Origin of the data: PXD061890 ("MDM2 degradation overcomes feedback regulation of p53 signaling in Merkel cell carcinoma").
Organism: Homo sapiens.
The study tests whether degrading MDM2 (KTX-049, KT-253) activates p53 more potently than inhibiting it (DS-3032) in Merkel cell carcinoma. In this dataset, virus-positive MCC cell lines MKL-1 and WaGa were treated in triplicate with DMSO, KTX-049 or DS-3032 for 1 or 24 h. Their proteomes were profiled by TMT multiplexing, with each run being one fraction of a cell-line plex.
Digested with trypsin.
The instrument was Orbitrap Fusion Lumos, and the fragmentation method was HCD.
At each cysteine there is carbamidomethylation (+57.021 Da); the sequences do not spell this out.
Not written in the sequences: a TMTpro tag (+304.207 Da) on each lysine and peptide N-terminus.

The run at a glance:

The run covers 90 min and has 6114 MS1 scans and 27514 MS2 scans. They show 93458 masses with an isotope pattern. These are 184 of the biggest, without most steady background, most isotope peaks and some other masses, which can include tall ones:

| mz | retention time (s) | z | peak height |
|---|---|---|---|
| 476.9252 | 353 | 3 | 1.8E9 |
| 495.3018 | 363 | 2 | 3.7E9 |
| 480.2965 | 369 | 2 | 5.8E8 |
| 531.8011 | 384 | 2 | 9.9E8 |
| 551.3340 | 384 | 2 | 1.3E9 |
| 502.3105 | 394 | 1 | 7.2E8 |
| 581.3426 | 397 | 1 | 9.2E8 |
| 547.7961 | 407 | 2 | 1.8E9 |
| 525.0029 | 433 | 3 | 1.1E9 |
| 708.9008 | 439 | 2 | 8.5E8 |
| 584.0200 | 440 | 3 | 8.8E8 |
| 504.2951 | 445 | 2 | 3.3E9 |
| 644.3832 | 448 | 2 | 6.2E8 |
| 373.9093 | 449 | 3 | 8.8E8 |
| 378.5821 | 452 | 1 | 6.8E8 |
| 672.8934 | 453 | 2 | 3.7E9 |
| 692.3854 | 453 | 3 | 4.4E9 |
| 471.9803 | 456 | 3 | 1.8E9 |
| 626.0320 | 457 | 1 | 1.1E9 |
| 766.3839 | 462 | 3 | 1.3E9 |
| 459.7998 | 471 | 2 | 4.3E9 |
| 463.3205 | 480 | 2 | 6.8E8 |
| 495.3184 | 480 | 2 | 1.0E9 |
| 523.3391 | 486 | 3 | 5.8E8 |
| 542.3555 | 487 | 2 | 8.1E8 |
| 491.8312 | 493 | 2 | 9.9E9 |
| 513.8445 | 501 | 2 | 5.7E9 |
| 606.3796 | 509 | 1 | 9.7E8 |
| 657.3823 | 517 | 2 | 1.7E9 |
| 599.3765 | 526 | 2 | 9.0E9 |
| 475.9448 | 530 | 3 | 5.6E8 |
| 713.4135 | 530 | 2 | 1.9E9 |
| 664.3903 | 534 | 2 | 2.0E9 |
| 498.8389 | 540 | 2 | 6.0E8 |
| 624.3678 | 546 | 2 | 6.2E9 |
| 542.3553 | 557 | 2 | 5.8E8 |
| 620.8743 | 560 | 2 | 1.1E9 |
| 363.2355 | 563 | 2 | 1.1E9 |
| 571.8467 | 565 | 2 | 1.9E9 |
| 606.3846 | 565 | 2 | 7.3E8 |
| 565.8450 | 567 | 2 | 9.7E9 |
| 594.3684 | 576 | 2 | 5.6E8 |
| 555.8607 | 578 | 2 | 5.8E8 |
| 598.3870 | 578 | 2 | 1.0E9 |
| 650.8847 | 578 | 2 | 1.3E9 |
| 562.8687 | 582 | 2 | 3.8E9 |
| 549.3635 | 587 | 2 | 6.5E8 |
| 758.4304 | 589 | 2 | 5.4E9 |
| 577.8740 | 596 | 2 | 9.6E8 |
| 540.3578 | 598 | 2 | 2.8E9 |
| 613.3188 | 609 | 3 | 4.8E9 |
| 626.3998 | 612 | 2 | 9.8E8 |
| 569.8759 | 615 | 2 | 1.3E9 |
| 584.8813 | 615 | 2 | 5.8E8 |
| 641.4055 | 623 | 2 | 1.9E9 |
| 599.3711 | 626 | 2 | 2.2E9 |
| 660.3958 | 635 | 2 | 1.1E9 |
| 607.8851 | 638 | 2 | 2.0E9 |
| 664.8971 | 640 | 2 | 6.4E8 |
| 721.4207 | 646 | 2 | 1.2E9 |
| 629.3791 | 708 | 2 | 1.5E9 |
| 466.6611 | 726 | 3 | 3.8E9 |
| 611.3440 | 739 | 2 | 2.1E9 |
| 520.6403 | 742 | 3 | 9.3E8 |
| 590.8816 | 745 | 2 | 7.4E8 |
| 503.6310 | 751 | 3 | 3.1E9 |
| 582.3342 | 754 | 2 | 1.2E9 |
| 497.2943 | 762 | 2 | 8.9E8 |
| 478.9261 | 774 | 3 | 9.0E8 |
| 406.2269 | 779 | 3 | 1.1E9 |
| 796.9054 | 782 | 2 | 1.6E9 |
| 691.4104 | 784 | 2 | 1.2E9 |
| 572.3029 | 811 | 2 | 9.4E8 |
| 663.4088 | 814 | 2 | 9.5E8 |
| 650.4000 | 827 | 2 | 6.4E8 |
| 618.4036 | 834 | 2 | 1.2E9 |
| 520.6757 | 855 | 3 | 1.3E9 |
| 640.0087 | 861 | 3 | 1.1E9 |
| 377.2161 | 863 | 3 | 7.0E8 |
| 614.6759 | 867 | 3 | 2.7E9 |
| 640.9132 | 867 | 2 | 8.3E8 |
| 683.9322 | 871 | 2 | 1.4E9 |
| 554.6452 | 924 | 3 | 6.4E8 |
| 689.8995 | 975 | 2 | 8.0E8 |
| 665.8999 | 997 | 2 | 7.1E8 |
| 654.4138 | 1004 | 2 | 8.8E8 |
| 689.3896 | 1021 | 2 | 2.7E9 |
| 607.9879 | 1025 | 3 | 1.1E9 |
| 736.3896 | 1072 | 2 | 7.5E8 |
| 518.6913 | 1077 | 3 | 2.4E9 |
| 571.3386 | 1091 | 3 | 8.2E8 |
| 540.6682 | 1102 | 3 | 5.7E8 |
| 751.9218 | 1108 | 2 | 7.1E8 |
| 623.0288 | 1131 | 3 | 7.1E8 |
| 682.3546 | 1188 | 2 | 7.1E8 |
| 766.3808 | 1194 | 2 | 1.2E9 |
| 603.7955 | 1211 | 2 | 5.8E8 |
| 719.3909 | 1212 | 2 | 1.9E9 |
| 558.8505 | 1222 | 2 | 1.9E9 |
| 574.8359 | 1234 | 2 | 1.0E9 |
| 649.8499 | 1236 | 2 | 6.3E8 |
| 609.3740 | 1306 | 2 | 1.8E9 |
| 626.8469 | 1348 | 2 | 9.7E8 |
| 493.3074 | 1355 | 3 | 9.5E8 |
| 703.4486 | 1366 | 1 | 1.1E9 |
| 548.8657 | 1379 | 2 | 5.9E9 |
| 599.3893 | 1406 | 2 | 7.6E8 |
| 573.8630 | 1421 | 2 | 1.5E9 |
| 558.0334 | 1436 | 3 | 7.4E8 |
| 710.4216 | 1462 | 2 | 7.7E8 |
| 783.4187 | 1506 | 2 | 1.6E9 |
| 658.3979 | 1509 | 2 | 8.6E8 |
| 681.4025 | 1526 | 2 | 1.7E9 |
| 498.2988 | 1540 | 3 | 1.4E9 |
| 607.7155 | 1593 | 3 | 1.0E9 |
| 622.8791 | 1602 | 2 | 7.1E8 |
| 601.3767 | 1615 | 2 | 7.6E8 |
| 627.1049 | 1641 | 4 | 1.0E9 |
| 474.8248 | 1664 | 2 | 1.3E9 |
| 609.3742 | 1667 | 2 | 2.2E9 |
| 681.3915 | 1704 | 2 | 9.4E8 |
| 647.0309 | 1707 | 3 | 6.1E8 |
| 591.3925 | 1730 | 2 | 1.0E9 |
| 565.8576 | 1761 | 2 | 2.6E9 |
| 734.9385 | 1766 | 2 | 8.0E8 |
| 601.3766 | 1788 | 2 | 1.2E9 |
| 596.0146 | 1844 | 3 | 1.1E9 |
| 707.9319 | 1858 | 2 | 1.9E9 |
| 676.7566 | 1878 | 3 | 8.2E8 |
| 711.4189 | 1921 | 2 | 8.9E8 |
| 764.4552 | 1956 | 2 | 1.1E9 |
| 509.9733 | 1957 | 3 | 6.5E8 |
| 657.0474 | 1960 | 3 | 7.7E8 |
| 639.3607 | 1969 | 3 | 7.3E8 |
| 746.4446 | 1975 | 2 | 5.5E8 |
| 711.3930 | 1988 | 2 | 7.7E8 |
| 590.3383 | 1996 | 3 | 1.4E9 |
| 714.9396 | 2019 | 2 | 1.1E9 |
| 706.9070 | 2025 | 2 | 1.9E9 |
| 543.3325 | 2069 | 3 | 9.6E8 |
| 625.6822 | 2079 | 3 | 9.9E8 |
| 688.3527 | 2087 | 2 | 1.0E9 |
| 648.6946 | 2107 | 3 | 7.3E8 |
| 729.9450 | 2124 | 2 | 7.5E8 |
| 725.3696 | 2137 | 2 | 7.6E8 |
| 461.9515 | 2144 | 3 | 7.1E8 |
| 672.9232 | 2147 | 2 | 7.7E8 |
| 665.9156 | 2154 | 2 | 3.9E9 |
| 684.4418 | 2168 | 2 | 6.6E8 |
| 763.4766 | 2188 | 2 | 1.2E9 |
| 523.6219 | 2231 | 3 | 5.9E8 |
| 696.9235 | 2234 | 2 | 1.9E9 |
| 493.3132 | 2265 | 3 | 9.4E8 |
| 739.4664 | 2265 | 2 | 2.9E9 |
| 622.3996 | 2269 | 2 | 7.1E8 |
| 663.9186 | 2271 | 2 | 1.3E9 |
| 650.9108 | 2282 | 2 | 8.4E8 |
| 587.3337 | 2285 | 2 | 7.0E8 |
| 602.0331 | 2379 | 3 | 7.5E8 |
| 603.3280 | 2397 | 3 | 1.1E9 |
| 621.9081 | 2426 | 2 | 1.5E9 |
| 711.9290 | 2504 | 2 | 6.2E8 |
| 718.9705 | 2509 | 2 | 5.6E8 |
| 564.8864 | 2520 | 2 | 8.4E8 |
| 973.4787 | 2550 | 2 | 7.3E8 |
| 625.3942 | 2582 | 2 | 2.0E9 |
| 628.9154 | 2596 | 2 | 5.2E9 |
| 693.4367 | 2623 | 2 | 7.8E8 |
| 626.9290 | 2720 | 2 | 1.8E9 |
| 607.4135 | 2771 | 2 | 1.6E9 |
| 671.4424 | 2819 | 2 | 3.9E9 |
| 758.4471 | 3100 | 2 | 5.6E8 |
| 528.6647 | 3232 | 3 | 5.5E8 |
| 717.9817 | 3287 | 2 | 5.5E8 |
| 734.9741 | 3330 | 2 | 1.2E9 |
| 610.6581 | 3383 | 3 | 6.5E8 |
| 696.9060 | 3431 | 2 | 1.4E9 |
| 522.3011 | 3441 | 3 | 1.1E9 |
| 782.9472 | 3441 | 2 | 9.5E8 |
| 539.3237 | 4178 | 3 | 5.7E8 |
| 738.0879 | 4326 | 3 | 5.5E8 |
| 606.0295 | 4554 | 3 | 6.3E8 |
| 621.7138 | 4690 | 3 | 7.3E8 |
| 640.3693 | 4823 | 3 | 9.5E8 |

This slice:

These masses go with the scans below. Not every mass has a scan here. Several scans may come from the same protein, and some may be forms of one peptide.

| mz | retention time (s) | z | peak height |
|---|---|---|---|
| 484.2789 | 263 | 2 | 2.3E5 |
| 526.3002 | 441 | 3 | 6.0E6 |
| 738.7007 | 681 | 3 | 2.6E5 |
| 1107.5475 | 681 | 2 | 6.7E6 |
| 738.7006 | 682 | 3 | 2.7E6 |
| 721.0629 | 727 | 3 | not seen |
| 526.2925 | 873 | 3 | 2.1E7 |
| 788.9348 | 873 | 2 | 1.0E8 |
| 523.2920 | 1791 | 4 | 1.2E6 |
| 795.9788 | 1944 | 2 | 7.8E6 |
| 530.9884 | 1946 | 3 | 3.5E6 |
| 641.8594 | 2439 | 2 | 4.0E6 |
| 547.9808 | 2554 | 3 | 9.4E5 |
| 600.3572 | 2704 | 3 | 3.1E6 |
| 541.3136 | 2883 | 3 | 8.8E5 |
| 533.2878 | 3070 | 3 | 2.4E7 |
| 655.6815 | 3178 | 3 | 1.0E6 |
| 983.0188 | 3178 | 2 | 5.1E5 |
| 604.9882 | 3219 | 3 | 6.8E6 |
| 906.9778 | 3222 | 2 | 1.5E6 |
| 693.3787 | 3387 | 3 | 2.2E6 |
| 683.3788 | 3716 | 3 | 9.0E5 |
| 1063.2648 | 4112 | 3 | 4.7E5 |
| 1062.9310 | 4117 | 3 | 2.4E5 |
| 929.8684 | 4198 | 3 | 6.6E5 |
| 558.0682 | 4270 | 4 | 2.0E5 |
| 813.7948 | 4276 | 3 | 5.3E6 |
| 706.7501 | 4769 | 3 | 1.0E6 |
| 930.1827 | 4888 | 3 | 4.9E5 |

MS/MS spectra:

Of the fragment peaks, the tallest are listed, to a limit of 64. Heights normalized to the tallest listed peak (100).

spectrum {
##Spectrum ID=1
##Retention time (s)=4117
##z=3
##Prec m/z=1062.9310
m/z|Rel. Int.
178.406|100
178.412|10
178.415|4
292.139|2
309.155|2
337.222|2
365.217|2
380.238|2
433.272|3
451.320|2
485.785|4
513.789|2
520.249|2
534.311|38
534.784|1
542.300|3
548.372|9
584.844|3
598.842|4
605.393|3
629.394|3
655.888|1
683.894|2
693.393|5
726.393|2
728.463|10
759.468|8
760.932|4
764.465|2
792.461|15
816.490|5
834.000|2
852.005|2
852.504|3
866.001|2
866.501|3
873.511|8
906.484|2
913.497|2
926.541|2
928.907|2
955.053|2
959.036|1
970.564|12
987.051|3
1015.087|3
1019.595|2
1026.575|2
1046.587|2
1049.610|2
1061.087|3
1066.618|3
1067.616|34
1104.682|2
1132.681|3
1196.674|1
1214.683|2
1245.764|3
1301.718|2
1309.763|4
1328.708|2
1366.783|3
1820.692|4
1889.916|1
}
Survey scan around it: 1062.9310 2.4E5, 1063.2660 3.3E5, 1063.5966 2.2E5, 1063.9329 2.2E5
Ions assigned:
mz,ion
451.320,y1
548.372,y2
605.393,y3
759.468,y5
380.238,y5++
816.490,y6
873.511,y7
970.564,y8
485.785,y8++
1067.616,y9
534.311,y9++
1214.683,y10
433.272,b1
693.393,b3
792.461,b4
1026.575,b6
513.789,b6++
542.300,b7++
1196.674,b8
598.842,b8++
1309.763,b9
1366.783,b10
683.894,b10++
760.932,b12++
866.001,b14++
987.051,b17++
629.394,b3-CH4SO
728.463,b4-CH4SO
1019.595,b7-CH4SO
1132.681,b8-CH4SO
1245.764,b9-CH4SO
764.465,a4
292.139,internal-PHG
309.155,internal-GPGP
365.217,internal-PGPI
866.501,b14++ iso1
Candidate: QM(ox)LVPHGLLGPGPIANGFPPGGPGGPK [0.99]

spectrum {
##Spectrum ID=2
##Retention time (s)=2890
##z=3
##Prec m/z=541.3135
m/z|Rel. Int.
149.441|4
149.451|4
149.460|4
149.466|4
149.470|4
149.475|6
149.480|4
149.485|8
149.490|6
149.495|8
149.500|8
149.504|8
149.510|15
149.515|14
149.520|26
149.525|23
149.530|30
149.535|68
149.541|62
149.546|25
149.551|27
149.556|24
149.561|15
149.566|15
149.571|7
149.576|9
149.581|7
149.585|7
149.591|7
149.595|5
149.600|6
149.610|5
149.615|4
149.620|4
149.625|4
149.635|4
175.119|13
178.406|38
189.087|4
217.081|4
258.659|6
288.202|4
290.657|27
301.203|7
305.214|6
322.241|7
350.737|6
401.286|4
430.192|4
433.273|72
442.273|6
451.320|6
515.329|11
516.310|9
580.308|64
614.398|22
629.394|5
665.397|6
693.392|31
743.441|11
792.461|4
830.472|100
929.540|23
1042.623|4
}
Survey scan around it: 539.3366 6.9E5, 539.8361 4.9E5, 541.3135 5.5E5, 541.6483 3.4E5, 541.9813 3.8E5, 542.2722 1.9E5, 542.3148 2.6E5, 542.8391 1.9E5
Ions assigned:
mz,ion
175.119,y1
288.202,y2
401.286,y3
515.329,y4
614.398,y5
743.441,y6
830.472,y7
929.540,y8
1042.623,y9
433.273,b1
580.308,b2
693.392,b3
792.461,b4
516.310,b2-CH4SO
629.394,b3-CH4SO
665.397,a3
430.192,internal-SEVN
305.214,tag ion
Candidate: QM(ox)LVSEVNLLR [0.99]

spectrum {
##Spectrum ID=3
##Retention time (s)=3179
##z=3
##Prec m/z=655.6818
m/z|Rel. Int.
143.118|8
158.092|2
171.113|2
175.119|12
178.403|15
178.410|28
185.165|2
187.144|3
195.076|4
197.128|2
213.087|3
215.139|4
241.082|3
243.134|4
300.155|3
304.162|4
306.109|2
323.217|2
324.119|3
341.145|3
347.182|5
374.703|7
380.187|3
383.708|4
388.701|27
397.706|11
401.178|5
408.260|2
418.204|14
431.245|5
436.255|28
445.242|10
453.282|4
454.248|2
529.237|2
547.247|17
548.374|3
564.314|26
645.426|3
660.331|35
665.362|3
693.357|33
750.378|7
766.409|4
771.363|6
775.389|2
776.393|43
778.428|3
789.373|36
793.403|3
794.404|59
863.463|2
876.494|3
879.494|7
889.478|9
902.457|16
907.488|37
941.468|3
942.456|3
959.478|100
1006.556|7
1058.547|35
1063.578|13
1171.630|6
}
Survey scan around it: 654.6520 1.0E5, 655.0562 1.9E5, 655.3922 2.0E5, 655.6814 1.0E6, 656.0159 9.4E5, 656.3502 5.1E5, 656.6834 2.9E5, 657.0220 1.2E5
Ions assigned:
mz,ion
175.119,y1
304.162,y2
418.204,y3
547.247,y4
660.331,y5
789.373,y6
902.457,y7
959.478,y8
1058.547,y9
1171.630,y10
436.255,b1
564.314,b2
693.357,b3
794.404,b4
907.488,b5
1006.556,b6
1063.578,b7
158.092,y1-NH3
401.178,y3-NH3
529.237,y4-H2O
771.363,y6-H2O
941.468,y8-H2O
942.456,y8-NH3
776.393,b4-H2O
889.478,b5-H2O
408.260,a1
665.362,a3
766.409,a4
879.494,a5
143.118,internal-GL-CO
171.113,internal-GL
187.144,internal-TL-CO
197.128,internal-TL-H2O
215.139,internal-TL
243.134,internal-LE
300.155,internal-GLE
Candidate: MQETLVGLELENER [0.99]

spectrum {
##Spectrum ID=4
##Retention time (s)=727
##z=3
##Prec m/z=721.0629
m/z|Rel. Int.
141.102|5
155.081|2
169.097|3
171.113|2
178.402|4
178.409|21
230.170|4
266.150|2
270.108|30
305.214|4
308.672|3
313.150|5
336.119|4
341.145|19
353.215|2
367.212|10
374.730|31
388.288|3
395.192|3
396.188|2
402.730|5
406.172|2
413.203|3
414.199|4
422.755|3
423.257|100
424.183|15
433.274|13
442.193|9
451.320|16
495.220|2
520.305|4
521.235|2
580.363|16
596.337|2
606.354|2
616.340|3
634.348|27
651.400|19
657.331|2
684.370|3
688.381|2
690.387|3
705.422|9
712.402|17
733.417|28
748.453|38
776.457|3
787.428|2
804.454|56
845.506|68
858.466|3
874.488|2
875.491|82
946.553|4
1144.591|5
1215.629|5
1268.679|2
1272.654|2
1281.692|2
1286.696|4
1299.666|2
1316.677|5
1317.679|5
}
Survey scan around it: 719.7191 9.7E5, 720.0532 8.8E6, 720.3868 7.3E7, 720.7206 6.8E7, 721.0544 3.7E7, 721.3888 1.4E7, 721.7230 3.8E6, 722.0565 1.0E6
Ions assigned:
mz,ion
451.320,y1
580.363,y2
651.400,y3
748.453,y4
374.730,y4++
845.506,y5
423.257,y5++
946.553,y6
1286.696,y10
433.274,b1
520.305,b2
634.348,b3
733.417,b4
804.454,b5
875.491,b6
1144.591,b9
1215.629,b10
1316.677,b11
1268.679,y10-H2O
616.340,b3-H2O
787.428,b5-NH3
858.466,b6-NH3
606.354,a3
705.422,a4
776.457,a5
141.102,internal-AP-CO
155.081,internal-PG
169.097,internal-AP
171.113,internal-VA
266.150,internal-PPA
270.108,internal-PGD
341.145,internal-APGD
395.192,internal-PPAE
442.193,internal-PGDAT
305.214,tag ion
1317.679,b11 iso1
Candidate: QSNVAAPGDATPPAEK [0.99]

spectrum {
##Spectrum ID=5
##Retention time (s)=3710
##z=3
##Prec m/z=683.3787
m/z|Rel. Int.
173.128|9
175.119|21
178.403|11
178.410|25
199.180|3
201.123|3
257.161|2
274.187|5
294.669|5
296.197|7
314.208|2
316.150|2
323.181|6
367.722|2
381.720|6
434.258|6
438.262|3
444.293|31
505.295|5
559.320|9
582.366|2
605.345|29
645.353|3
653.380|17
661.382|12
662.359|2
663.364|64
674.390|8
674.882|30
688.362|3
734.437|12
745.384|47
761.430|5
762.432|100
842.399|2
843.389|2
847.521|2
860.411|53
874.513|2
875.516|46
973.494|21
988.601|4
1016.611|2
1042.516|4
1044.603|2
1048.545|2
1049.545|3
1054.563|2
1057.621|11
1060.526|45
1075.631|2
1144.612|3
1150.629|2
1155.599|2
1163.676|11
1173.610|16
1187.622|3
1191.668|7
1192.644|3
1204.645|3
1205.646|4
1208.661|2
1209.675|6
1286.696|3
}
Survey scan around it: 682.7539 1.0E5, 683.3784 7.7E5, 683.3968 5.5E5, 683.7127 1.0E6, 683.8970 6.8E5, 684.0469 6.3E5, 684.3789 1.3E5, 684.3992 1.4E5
Ions assigned:
mz,ion
175.119,y1
274.187,y2
444.293,y4
559.320,y5
688.362,y6
745.384,y7
860.411,y8
973.494,y9
1060.526,y10
1173.610,y11
1286.696,y12
434.258,b1
505.295,b2
663.364,b4
762.432,b5
875.516,b6
988.601,b7
1075.631,b8
257.161,y2-NH3
842.399,y8-H2O
843.389,y8-NH3
1042.516,y10-H2O
1155.599,y11-H2O
645.353,b4-H2O
1057.621,b8-H2O
734.437,a5
847.521,a6
173.128,internal-LS-CO
201.123,internal-LS
296.197,internal-LLS-H2O
314.208,internal-LLS
316.150,internal-SID
Candidate: EATGVLLSIDGEDGIVR [0.99]

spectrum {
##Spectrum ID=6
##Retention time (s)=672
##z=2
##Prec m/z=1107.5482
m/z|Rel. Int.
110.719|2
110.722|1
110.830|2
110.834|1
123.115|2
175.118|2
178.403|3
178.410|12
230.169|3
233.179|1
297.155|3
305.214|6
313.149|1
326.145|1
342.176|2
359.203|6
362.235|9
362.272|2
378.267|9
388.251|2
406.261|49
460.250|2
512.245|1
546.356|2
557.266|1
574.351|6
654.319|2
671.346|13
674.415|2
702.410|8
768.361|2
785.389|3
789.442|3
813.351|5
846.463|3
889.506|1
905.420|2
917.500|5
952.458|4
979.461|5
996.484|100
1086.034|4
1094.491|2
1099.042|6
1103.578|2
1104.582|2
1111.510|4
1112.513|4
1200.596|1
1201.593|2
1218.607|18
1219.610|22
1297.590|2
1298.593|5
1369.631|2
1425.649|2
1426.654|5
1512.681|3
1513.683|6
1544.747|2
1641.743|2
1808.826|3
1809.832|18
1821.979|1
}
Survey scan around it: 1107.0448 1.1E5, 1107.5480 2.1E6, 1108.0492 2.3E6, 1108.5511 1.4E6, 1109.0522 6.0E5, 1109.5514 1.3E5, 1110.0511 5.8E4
Ions assigned:
mz,ion
175.118,y1
359.203,y3
460.250,y4
671.346,y6
785.389,y7
996.484,y9
1111.510,y10
1297.590,y11
1425.649,y13
1512.681,y14
1808.826,y17
406.261,b1
574.351,b3
702.410,b4
789.442,b5
846.463,b6
917.500,b7
1103.578,b8
1218.607,b9
342.176,y3-NH3
557.266,y5-NH3
654.319,y6-NH3
768.361,y7-NH3
979.461,y9-NH3
1094.491,y10-NH3
1200.596,b9-H2O
378.267,a1
546.356,a3
674.415,a4
889.506,a7
297.155,internal-PAQ
313.149,internal-PNT
326.145,internal-PNN
512.245,internal-PAQSGA
305.214,tag ion
1104.582,b8 iso1
1112.513,y10 iso1
1201.593,b9-H2O iso1
1219.610,b9 iso1
Candidate: TPAQSGAWDPNNPNTPSR [0.99]

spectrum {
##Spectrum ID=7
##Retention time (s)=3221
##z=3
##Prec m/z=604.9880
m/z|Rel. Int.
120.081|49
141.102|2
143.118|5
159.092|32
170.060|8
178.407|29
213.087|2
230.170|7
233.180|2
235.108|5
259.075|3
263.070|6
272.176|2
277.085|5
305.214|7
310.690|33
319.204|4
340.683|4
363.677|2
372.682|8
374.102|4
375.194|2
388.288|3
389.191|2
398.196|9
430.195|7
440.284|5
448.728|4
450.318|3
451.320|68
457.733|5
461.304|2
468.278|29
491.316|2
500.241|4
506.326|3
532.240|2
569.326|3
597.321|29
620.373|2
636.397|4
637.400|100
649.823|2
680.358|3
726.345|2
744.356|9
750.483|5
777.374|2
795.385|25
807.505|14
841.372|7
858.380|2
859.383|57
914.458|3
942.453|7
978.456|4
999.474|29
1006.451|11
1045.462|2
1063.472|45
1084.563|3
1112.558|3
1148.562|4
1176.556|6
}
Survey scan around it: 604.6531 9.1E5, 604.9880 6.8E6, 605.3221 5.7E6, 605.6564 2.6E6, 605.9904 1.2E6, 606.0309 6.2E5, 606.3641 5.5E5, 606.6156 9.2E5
Ions assigned:
mz,ion
451.320,y1
637.400,y2
319.204,y2++
750.483,y3
807.505,y4
468.278,b1
597.321,b2
744.356,b3
859.383,b4
1006.451,b5
1063.472,b6
1176.556,b7
620.373,y2-NH3
310.690,y2-NH3++
680.358,b3-CH4SO
726.345,b3-H2O
795.385,b4-CH4SO
841.372,b4-H2O
942.453,b5-CH4SO
999.474,b6-CH4SO
1045.462,b6-H2O
1112.558,b7-CH4SO
440.284,a1
569.326,a2
978.456,a5
1148.562,a7
259.075,internal-EM(ox)-H2O
263.070,internal-M(ox)D
277.085,internal-EM(ox)
120.081,imm(F)
159.092,imm(W)
305.214,tag ion
Candidate: YEM(ox)DFGIWK [0.99]

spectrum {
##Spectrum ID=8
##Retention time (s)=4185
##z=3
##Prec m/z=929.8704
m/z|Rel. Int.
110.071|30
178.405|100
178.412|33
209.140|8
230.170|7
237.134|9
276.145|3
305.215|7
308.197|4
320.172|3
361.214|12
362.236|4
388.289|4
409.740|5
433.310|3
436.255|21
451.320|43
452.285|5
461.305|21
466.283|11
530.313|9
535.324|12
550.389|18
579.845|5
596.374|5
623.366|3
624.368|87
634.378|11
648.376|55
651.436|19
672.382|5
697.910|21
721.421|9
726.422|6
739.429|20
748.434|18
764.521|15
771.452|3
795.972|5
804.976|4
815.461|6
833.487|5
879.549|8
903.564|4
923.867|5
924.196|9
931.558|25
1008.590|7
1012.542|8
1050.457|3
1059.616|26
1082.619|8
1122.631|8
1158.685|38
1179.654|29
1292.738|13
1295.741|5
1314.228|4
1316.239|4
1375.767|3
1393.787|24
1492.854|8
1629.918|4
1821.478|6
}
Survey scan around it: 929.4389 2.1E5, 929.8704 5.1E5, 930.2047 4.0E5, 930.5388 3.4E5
Ions assigned:
mz,ion
451.320,y1
550.389,y2
651.436,y3
764.521,y4
879.549,y5
1008.590,y6
1122.631,y7
1179.654,y8
1292.738,y9
1393.787,y10
1492.854,y11
1629.918,y12
815.461,y12++
1082.619,y17++
362.236,b1
461.305,b2
624.368,b3
721.421,b4
931.558,b6
1059.616,b7
1158.685,b8
1295.741,b9
648.376,b9++
697.910,b10++
748.434,b11++
804.976,b12++
833.487,b13++
1012.542,b16++
1375.767,y10-H2O
739.429,b11-H2O++
795.972,b12-H2O++
433.310,a2
596.374,a3
903.564,a6
923.867,prec-H2O+++
924.196,prec-NH3+++
209.140,internal-VH-CO
237.134,internal-VH
308.197,internal-PPI
436.255,internal-PPIQ
535.324,internal-PPIQV
672.382,internal-PPIQVH
110.071,imm(H)
305.215,tag ion
Candidate: GVYPPIQVHVTLGNEDLTVK [0.99]

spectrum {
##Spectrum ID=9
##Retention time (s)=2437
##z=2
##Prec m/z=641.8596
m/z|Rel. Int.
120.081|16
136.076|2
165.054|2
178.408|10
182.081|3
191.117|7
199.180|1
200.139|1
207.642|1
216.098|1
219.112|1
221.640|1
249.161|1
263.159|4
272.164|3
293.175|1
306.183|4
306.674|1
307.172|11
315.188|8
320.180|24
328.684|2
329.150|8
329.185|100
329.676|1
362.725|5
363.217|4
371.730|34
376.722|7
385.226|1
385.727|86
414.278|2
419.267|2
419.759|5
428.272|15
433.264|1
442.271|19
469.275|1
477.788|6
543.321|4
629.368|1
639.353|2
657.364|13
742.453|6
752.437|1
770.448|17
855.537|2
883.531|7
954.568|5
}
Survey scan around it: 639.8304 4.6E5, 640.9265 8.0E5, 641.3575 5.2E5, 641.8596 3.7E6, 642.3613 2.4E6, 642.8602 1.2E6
Ions assigned:
mz,ion
182.081,y1
329.150,y2
442.271,b1
543.321,b2
657.364,b3
770.448,b4
385.727,b4++
883.531,b5
954.568,b6
477.788,b6++
639.353,b3-H2O
752.437,b4-H2O
376.722,b4-H2O++
433.264,b5-H2O++
469.275,b6-NH3++
414.278,a1
629.368,a3
742.453,a4
855.537,a5
191.117,internal-AF-CO
216.098,internal-TN
219.112,internal-AF
120.081,imm(F)
136.076,imm(Y)
Candidate: HTNLIAFY [0.99]

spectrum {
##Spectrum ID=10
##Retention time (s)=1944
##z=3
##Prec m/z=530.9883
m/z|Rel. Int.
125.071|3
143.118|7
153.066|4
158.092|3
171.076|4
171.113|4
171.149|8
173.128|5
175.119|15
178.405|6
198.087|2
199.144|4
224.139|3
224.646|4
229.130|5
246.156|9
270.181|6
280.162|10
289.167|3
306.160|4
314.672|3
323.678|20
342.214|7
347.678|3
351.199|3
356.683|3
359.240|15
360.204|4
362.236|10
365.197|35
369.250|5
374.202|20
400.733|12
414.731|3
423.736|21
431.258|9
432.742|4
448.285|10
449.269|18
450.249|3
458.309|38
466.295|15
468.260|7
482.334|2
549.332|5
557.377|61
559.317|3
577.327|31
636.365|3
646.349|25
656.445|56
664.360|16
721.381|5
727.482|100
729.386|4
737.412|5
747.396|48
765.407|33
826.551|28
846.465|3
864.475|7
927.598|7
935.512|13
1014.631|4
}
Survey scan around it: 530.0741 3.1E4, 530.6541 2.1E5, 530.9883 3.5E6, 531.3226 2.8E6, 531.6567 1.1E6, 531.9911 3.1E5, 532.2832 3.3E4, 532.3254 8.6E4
Ions assigned:
mz,ion
175.119,y1
246.156,y2
359.240,y3
458.309,y4
557.377,y5
656.445,y6
727.482,y7
826.551,y8
927.598,y9
1014.631,y10
362.236,b1
449.269,b2
577.327,b3
664.360,b4
765.407,b5
864.475,b6
935.512,b7
158.092,y1-NH3
229.130,y2-NH3
342.214,y3-NH3
431.258,b2-H2O
559.317,b3-H2O
646.349,b4-H2O
747.396,b5-H2O
846.465,b6-H2O
549.332,a3
636.365,a4
737.412,a5
143.118,internal-VA-CO
171.113,internal-VA
171.149,internal-VV-CO
199.144,internal-VV
270.181,internal-VAV
369.250,internal-VAVV
Candidate: GSQSTVAVVVLAR [0.99]

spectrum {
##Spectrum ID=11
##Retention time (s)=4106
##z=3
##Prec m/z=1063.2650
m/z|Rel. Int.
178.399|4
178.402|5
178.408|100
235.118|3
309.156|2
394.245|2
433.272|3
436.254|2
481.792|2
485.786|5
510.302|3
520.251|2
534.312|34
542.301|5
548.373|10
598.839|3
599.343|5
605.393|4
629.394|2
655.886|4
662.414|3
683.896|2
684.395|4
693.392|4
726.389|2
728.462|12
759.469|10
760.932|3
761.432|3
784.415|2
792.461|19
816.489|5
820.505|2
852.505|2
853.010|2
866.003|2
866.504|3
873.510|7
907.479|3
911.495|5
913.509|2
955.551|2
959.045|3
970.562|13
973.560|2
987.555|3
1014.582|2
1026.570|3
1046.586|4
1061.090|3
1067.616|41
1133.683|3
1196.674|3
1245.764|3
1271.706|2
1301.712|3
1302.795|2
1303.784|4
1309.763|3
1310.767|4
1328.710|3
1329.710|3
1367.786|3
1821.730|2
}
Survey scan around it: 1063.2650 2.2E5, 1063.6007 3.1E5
Relative to scan 1, the neutral mass is about 1.00 Da heavier. The peaks in common include scan 1's y3, y5, y6, y7, y8, y8++, y9 and y9++.
Ions assigned:
mz,ion
548.373,y2
605.393,y3
662.414,y4
759.469,y5
816.489,y6
873.510,y7
970.562,y8
485.786,y8++
1067.616,y9
534.312,y9++
1271.706,y11
911.495,y17++
433.272,b1
693.392,b3
792.461,b4
1026.570,b6
542.301,b7++
1196.674,b8
598.839,b8++
1309.763,b9
683.896,b10++
760.932,b12++
866.003,b14++
629.394,b3-CH4SO
728.462,b4-CH4SO
1245.764,b9-CH4SO
235.118,internal-PH
309.156,internal-GPGP
436.254,internal-PGPIA
684.395,b10++ iso1
761.432,b12++ iso1
866.504,b14++ iso1
1310.767,b9 iso1
Candidate: QM(ox)LVPHGLLGPGPIAN(deam)GFPPGGPGGPK [0.55] or QM(ox)LVPHGLLGPGPIANGFPPGGPGGPK selected as M+1 [0.35]
Either deamidation, or the instrument picked a heavier isotope.

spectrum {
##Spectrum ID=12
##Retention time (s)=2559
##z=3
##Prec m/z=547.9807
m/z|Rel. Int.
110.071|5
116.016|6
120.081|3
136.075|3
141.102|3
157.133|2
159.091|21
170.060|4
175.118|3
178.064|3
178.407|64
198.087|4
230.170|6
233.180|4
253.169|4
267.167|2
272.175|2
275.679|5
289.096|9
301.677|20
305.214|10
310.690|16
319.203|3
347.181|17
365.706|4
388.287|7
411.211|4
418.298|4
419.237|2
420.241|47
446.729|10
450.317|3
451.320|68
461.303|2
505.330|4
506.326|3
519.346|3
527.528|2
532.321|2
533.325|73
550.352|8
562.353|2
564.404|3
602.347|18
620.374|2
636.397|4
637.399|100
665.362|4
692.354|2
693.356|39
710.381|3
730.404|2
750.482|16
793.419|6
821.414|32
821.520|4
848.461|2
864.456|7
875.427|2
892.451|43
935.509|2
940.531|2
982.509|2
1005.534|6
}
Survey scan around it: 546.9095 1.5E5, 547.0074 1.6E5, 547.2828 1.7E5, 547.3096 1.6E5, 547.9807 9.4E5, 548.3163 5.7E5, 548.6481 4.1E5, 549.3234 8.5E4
Ions assigned:
mz,ion
451.320,y1
637.399,y2
319.203,y2++
750.482,y3
821.520,y4
420.241,b1
533.325,b2
693.356,b3
821.414,b4
892.451,b5
1005.534,b6
620.374,y2-NH3
310.690,y2-NH3++
875.427,b5-NH3
505.330,a2
665.362,a3
793.419,a4
864.456,a5
289.096,internal-CQ
159.091,imm(W)
305.214,tag ion
Candidate: DICQAIWK [0.99]

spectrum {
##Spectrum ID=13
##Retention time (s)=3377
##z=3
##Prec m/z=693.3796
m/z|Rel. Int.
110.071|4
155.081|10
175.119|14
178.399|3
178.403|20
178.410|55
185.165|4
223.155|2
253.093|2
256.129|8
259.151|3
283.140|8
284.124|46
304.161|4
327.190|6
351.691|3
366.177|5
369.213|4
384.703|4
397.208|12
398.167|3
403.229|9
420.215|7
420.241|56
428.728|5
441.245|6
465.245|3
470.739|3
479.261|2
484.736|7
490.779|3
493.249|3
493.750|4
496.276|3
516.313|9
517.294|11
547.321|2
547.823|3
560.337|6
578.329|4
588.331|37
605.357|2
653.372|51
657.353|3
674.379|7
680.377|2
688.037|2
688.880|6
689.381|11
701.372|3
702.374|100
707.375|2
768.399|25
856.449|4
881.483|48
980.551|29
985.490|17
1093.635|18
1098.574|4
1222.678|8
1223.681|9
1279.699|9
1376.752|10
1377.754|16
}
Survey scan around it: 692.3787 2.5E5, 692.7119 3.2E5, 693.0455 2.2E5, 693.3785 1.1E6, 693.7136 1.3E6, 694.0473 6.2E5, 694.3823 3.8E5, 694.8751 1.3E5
Ions assigned:
mz,ion
175.119,y1
304.161,y2
403.229,y3
516.313,y4
653.372,y5
327.190,y5++
768.399,y6
384.703,y6++
881.483,y7
441.245,y7++
980.551,y8
490.779,y8++
1093.635,y9
547.321,y9++
1222.678,y10
1279.699,y11
1376.752,y12
688.880,y12++
420.241,b1
517.294,b2
588.331,b3
702.374,b4
856.449,b6
985.490,b7
1098.574,b8
560.337,a3
674.379,a4
155.081,internal-PG
253.093,internal-DH
283.140,internal-PAN
284.124,internal-PGE
366.177,internal-LDH
397.208,internal-PGEL
398.167,internal-NPGE
465.245,internal-VLDH
479.261,internal-LDHI
496.276,internal-PGELV
110.071,imm(H)
1223.681,y10 iso1
1377.754,y12 iso1
Candidate: DPANPGELVLDHIVER [0.99]

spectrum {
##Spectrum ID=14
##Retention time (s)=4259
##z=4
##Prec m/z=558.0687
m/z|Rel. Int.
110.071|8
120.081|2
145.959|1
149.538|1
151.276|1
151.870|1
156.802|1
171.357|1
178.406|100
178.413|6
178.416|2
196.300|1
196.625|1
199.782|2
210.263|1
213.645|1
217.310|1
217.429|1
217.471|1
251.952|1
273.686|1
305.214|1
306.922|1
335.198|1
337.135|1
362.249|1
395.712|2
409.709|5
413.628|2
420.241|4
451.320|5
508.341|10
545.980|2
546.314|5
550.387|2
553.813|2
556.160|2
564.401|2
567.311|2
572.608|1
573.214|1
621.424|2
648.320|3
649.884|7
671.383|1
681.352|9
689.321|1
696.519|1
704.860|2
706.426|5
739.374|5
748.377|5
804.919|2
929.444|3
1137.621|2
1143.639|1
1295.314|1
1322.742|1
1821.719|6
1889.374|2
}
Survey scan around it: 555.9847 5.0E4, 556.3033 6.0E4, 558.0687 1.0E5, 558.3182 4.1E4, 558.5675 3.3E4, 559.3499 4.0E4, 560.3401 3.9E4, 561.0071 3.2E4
Ions assigned:
mz,ion
451.320,y1
508.341,y2
621.424,y3
649.884,y9++
706.426,y10++
420.241,b1
567.311,b2
681.352,b3
409.709,b4++
648.320,b8++
704.860,b9++
748.377,b10++
804.919,b11++
739.374,b10-H2O++
553.813,prec-NH3++++
110.071,imm(H)
120.081,imm(F)
305.214,tag ion
Candidate: DFNHINVELSLLGK plus a sodium ion in place of a proton (+21.982 Da), site not determined [0.90]

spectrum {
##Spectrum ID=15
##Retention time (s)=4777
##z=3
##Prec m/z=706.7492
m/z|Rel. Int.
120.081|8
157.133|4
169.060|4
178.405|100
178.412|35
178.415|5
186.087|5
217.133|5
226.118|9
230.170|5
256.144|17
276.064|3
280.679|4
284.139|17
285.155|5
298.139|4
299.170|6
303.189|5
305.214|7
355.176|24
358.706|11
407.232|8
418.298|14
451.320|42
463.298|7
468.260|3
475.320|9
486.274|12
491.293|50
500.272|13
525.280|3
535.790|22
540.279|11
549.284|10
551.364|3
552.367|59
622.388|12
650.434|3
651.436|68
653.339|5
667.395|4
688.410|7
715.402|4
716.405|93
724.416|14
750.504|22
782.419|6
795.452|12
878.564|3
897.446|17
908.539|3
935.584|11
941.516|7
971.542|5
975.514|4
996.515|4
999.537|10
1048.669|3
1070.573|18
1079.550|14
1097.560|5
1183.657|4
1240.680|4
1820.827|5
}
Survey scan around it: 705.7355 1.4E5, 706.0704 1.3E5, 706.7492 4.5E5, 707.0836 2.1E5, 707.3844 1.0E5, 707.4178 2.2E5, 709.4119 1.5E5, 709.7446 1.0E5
Ions assigned:
mz,ion
451.320,y1
552.367,y2
651.436,y3
750.504,y4
878.564,y5
935.584,y6
1048.669,y7
491.293,b1
716.405,b3
999.537,b5
1070.573,b6
1183.657,b7
1240.680,b8
795.452,b4-H2O
463.298,a1
688.410,a3
971.542,a5
186.087,internal-GQ
226.118,internal-PQ
256.144,internal-PW-CO
284.139,internal-PW
285.155,internal-GQV
299.170,internal-LGQ
355.176,internal-PWA
468.260,internal-PWAL
525.280,internal-PWALG
653.339,internal-PWALGQ
305.214,tag ion
Candidate: WPQPWALGQVVTK [0.99]

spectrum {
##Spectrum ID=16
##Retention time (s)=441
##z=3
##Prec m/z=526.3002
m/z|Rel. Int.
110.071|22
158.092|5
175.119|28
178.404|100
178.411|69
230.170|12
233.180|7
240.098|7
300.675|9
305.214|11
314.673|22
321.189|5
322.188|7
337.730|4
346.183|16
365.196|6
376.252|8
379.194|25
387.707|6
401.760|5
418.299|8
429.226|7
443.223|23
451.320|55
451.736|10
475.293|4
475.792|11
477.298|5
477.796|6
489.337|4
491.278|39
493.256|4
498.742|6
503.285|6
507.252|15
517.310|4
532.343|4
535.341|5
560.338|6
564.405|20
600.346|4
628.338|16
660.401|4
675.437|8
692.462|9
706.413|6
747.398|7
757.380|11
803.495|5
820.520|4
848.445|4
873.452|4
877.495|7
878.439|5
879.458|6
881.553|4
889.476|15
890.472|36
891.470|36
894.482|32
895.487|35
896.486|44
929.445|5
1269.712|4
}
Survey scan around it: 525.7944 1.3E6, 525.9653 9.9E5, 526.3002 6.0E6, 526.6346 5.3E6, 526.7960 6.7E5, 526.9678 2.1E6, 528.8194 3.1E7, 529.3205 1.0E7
Ions assigned:
mz,ion
451.320,y1
564.405,y2
692.462,y3
820.520,y4
376.252,b1
491.278,b2
628.338,b3
314.673,b3++
757.380,b4
379.194,b4++
443.223,b5++
507.252,b6++
675.437,y3-NH3
803.495,y4-NH3
498.742,b6-NH3++
600.346,a3
110.071,imm(H)
305.214,tag ion
Candidate: ADHEQQIK [0.90]

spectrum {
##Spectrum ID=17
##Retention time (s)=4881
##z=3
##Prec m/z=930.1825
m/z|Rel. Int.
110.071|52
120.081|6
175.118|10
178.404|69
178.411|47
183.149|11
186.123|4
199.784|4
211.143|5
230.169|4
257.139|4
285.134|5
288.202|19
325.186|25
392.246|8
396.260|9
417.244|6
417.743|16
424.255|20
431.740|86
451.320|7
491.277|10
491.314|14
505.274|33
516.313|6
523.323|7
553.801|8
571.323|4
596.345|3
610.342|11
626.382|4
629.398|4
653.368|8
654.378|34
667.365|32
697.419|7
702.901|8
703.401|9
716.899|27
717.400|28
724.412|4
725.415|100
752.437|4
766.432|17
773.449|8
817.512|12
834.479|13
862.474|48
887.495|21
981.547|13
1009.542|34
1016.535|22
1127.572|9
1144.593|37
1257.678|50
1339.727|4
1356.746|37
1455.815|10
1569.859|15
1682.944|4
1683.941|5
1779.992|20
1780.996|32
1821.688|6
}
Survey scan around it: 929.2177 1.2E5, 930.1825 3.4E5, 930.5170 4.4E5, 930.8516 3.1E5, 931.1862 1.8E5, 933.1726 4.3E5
Ions assigned:
mz,ion
175.118,y1
288.202,y2
417.244,y3
516.313,y4
629.398,y5
773.449,y7
887.495,y8
1016.535,y9
1144.593,y10
1257.678,y11
1356.746,y12
1455.815,y13
1569.859,y14
1682.944,y15
1779.992,y16
392.246,b1
491.314,b2
654.378,b3
725.415,b4
862.474,b5
431.740,b5++
1009.542,b6
505.274,b6++
553.801,b7++
610.342,b8++
667.365,b9++
716.899,b10++
766.432,b11++
1127.572,y10-NH3
1339.727,y12-NH3
626.382,a3
697.419,a4
834.479,a5
981.547,a6
183.149,internal-PI-CO
211.143,internal-PI
257.139,internal-HF-CO
285.134,internal-HF
325.186,internal-PIN
424.255,internal-PINV
523.323,internal-PINVV
110.071,imm(H)
120.081,imm(F)
717.400,b10++ iso1
1683.941,y15 iso1
1780.996,y16 iso1
Candidate: SVYAHFPINVVIQENGSLVEIR [0.99]

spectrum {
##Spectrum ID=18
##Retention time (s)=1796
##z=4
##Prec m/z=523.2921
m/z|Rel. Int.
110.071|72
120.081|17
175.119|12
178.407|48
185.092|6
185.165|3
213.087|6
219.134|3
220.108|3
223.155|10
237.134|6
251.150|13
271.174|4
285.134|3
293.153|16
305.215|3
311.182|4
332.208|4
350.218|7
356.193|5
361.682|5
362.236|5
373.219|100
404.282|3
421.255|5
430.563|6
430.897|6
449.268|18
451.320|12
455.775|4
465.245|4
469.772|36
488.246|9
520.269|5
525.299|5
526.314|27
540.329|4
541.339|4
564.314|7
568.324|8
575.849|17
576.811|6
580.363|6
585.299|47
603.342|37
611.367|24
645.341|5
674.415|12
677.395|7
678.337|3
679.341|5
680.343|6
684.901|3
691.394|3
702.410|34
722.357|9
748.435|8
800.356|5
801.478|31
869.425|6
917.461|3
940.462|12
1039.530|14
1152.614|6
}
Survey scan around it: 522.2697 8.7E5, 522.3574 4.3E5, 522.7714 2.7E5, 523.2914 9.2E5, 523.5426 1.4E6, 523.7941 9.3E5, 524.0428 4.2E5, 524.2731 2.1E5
Ions assigned:
mz,ion
175.119,y1
373.219,y3
488.246,y4
585.299,y5
293.153,y5++
722.357,y6
361.682,y6++
869.425,y7
940.462,y8
1039.530,y9
520.269,y9++
1152.614,y10
576.811,y10++
645.341,y11++
430.563,y11+++
362.236,b1
449.268,b2
603.342,b4
702.410,b5
801.478,b6
469.772,b7++
526.314,b8++
575.849,b9++
611.367,b10++
684.901,b11++
356.193,y3-NH3
674.415,a5
185.092,internal-SP
213.087,internal-PD
223.155,internal-HL-CO
237.134,internal-VH
251.150,internal-HL
285.134,internal-FH
350.218,internal-VHL
421.255,internal-HLVA
110.071,imm(H)
120.081,imm(F)
305.215,tag ion
430.897,y11+++ iso1
Candidate: GSPGVVHLVAFHPDPTR [0.99]

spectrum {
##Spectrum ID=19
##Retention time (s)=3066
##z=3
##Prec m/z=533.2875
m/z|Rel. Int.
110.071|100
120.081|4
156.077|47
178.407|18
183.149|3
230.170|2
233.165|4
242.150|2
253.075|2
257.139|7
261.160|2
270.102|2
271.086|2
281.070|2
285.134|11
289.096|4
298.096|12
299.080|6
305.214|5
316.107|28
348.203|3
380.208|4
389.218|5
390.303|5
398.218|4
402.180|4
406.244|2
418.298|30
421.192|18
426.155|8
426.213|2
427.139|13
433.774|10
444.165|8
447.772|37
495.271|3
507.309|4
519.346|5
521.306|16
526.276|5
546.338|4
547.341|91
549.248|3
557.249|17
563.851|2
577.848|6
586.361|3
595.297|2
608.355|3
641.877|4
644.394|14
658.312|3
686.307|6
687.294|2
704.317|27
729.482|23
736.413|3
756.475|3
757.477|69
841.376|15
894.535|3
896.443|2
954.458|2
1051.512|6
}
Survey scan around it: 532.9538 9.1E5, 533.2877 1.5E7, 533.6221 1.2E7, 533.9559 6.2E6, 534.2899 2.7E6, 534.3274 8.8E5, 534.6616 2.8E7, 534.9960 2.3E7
Ions assigned:
mz,ion
156.077,y1
316.107,y2
444.165,y3
557.249,y4
704.317,y5
841.376,y6
421.192,y6++
954.458,y7
1051.512,y8
418.298,b1
547.341,b2
644.394,b3
757.477,b4
894.535,b5
447.772,b5++
521.306,b6++
577.848,b7++
641.877,b8++
298.096,y2-H2O
426.155,y3-H2O
427.139,y3-NH3
687.294,y5-NH3
390.303,a1
519.346,a2
729.482,a4
233.165,internal-FL-CO
242.150,internal-LQ
257.139,internal-HF-CO
261.160,internal-FL
285.134,internal-HF
289.096,internal-QC
348.203,internal-PLH
389.218,internal-FLQ
398.218,internal-LHF
402.180,internal-LQC
495.271,internal-PLHF
526.276,internal-HFLQ
549.248,internal-FLQC
608.355,internal-PLHFL
736.413,internal-PLHFLQ
110.071,imm(H)
120.081,imm(F)
305.214,tag ion
Candidate: LEPLHFLQCH [0.99]

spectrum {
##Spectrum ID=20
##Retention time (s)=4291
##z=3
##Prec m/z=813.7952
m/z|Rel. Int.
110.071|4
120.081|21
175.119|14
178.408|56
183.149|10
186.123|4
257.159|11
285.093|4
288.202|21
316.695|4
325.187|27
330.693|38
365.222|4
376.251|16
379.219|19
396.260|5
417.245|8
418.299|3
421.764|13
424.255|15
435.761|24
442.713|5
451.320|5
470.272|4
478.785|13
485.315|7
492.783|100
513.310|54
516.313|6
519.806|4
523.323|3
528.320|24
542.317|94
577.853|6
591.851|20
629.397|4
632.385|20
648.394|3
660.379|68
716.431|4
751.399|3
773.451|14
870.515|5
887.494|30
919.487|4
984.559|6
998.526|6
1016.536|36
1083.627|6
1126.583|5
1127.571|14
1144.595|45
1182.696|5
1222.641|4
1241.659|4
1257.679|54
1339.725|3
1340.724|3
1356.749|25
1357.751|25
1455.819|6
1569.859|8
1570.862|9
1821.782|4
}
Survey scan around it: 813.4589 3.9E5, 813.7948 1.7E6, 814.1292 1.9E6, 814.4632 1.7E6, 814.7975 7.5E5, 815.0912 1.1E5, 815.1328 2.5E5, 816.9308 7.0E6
Against scan 17, this peptide measures about 349.16 Da lighter. The peaks in common include scan 17's y7, y8, y9, y10, y11, y12, y13 and y14. Shifted by that mass, divided by the ion's charge: scan 17's b4 to 376.251 (b1 here), b5 to 513.310 (b2 here), b5++ to 257.159 (b2++ here), b6 to 660.379 (b3 here), b6++ to 330.693 (b3++ here).
Ions assigned:
mz,ion
175.119,y1
288.202,y2
417.245,y3
516.313,y4
629.397,y5
716.431,y6
773.451,y7
887.494,y8
1016.536,y9
1144.595,y10
1257.679,y11
1356.749,y12
1455.819,y13
1569.859,y14
376.251,b1
513.310,b2
257.159,b2++
660.379,b3
330.693,b3++
379.219,b4++
870.515,b5
435.761,b5++
984.559,b6
492.783,b6++
1083.627,b7
542.317,b7++
1182.696,b8
591.851,b8++
648.394,b9++
998.526,y9-H2O
1126.583,y10-H2O
1127.571,y10-NH3
1339.725,y12-NH3
485.315,a2
632.385,a3
325.187,internal-PIN
424.255,internal-PINV
523.323,internal-PINVV
110.071,imm(H)
120.081,imm(F)
1340.724,y12-NH3 iso1
1357.751,y12 iso1
1570.862,y14 iso1
Candidate: AHFPINVVIQENGSLVEIR [0.99]

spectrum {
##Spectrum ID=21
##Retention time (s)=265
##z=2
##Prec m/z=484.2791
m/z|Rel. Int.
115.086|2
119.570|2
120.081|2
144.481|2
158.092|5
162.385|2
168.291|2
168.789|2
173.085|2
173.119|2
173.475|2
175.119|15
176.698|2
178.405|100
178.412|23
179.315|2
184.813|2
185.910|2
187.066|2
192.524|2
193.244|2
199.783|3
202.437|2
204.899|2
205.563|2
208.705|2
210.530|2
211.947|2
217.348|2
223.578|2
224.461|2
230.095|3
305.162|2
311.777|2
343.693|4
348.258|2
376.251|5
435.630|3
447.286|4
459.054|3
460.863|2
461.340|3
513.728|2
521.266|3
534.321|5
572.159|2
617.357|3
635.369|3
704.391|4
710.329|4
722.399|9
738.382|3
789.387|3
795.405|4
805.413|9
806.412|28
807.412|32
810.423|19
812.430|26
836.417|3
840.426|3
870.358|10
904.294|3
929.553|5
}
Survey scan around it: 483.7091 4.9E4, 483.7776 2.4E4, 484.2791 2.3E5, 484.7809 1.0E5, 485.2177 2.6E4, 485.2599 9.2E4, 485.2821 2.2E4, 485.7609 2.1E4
Ions assigned:
mz,ion
175.119,y1
521.266,y5
376.251,b1
447.286,b2
534.321,b3
635.369,b4
722.399,b5
158.092,y1-NH3
617.357,b4-H2O
704.391,b5-H2O
348.258,a1
Candidate: AASTSAR [0.90]

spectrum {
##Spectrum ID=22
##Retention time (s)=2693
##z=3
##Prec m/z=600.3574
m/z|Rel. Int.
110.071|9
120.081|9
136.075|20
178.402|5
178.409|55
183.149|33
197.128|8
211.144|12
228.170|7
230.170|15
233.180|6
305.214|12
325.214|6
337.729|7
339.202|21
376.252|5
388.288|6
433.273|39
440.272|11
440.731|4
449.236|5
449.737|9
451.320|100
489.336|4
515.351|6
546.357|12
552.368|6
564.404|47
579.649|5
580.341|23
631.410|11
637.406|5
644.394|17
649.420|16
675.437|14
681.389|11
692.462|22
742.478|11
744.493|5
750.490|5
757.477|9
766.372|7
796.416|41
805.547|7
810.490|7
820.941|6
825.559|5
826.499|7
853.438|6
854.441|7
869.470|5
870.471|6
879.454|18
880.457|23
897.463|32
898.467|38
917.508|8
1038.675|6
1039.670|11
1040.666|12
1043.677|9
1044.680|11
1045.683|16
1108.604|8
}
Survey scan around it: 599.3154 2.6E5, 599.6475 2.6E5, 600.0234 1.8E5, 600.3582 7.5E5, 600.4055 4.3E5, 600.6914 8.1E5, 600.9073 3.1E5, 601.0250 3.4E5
Ions assigned:
mz,ion
451.320,y1
564.404,y2
692.462,y3
805.547,y4
433.273,b1
580.341,b2
681.389,b3
796.416,b4
897.463,b5
675.437,y3-NH3
879.454,b5-H2O
869.470,a5
339.202,internal-PLQ
120.081,imm(F)
305.214,tag ion
Candidate: QFTDTPLQIK [0.99]

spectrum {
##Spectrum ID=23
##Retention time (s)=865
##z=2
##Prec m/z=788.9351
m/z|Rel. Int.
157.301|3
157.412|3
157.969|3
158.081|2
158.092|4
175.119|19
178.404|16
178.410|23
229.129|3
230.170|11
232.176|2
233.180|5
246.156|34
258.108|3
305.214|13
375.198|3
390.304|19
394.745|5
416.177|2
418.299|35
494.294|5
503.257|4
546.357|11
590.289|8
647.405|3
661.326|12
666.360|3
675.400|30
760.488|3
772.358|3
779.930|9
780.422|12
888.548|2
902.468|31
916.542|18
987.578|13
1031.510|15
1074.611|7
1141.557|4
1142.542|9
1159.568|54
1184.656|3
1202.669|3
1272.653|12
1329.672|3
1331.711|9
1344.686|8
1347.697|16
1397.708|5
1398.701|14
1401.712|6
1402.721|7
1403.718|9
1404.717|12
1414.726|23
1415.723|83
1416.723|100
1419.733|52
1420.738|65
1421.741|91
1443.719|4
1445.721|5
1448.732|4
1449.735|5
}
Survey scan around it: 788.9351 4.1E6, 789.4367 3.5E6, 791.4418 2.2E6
Ions assigned:
mz,ion
175.119,y1
246.156,y2
375.198,y3
503.257,y4
590.289,y5
661.326,y6
902.468,y8
1031.510,y9
1159.568,y10
418.299,b1
546.357,b2
675.400,b3
916.542,b5
987.578,b6
1074.611,b7
1202.669,b8
1331.711,b9
158.092,y1-NH3
229.129,y2-NH3
772.358,y7-NH3
1141.557,y10-H2O
1142.542,y10-NH3
1184.656,b8-H2O
390.304,a1
647.405,a3
888.548,a5
779.930,prec-H2O++
780.422,prec-NH3++
416.177,internal-ASQE
305.214,tag ion
Candidate: IQELQASQEAR [0.99]

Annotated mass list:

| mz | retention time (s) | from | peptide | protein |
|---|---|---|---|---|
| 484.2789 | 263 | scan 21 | AASTSAR | MAD1L1 |
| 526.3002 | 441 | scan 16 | ADHEQQIK | MAD1L1 |
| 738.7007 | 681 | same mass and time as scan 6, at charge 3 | TPAQSGAWDPNNPNTPSR | SUPT5H |
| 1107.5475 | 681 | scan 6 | TPAQSGAWDPNNPNTPSR | SUPT5H |
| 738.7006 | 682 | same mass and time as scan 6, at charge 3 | TPAQSGAWDPNNPNTPSR | SUPT5H |
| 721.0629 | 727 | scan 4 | QSNVAAPGDATPPAEK | PPP1R10 |
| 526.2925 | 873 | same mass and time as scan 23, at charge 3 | IQELQASQEAR | MAD1L1 |
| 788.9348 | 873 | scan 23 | IQELQASQEAR | MAD1L1 |
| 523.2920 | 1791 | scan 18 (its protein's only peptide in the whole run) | GSPGVVHLVAFHPDPTR | TBL3 (rests on one peptide) |
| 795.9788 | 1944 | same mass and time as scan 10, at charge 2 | GSQSTVAVVVLAR | LRWD1 |
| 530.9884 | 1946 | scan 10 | GSQSTVAVVVLAR | LRWD1 |
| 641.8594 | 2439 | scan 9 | HTNLIAFY | NUP107 |
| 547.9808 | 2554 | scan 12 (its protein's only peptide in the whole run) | DICQAIWK | HEATR5A (rests on one peptide) |
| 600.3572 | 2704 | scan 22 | QFTDTPLQIK | SUPT5H |
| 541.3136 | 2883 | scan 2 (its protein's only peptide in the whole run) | QM(ox)LVSEVNLLR | NEK2 (rests on one peptide) |
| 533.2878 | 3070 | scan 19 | LEPLHFLQCH | LRWD1 |
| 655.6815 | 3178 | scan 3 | MQETLVGLELENER | MAD1L1 |
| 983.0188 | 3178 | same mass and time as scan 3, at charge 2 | MQETLVGLELENER | MAD1L1 |
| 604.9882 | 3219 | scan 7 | YEM(ox)DFGIWK | NUP107 |
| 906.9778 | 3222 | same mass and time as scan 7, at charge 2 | YEM(ox)DFGIWK | NUP107 |
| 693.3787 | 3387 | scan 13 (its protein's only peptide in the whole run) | DPANPGELVLDHIVER | MUS81 (rests on one peptide) |
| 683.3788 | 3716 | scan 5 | EATGVLLSIDGEDGIVR | SUPT5H |
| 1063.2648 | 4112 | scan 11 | QM(ox)LVPHGLLGPGPIAN(deam)GFPPGGPGGPK (uncertain) | PPP1R10 |
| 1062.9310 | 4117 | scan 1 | QM(ox)LVPHGLLGPGPIANGFPPGGPGGPK | PPP1R10 |
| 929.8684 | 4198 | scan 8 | GVYPPIQVHVTLGNEDLTVK | PDK1 |
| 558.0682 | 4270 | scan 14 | DFNHINVELSLLGK with a sodium ion in place of a proton (+21.982 Da) (unlocalised) | RPL9 |
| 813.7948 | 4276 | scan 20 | AHFPINVVIQENGSLVEIR | RPL9 |
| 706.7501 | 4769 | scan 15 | WPQPWALGQVVTK | LRWD1 |
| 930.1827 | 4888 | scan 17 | SVYAHFPINVVIQENGSLVEIR | RPL9 |

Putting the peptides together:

- Scans 1, 4 and 11: 2 peptides of Serine/threonine-protein phosphatase 1 regulatory subunit 10 (PPP1R10, Q96QC0). These scans cover residues 246-261 and 612-638 of its 940 residues.
- Scans 3, 16, 21 and 23: 4 peptides of Mitotic spindle assembly checkpoint protein MAD1 (MAD1L1, Q9Y6D9). These scans cover residues 88-94, 208-226 and 296-309 of its 718 residues.
- Scans 5, 6 and 22: 3 peptides of Transcription elongation factor SPT5 (SUPT5H, O00267). These scans cover residues 204-213, 814-831 and 1050-1066 of its 1087 residues.
- Scans 7 and 9: 2 peptides of Nuclear pore complex protein Nup107 (NUP107, P57740). These scans cover residues 585-592 and 795-803 of its 925 residues.
- Scans 10, 15 and 19: 3 peptides of Leucine-rich repeat and WD repeat-containing protein 1 (LRWD1, Q9UFC0). These scans cover residues 273-282, 534-546 and 605-617 of its 647 residues.
- Scans 14, 17 and 20: 3 peptides of Large ribosomal subunit protein uL6 (RPL9, P32969). These scans cover residues 37-50 and 94-115 of its 192 residues.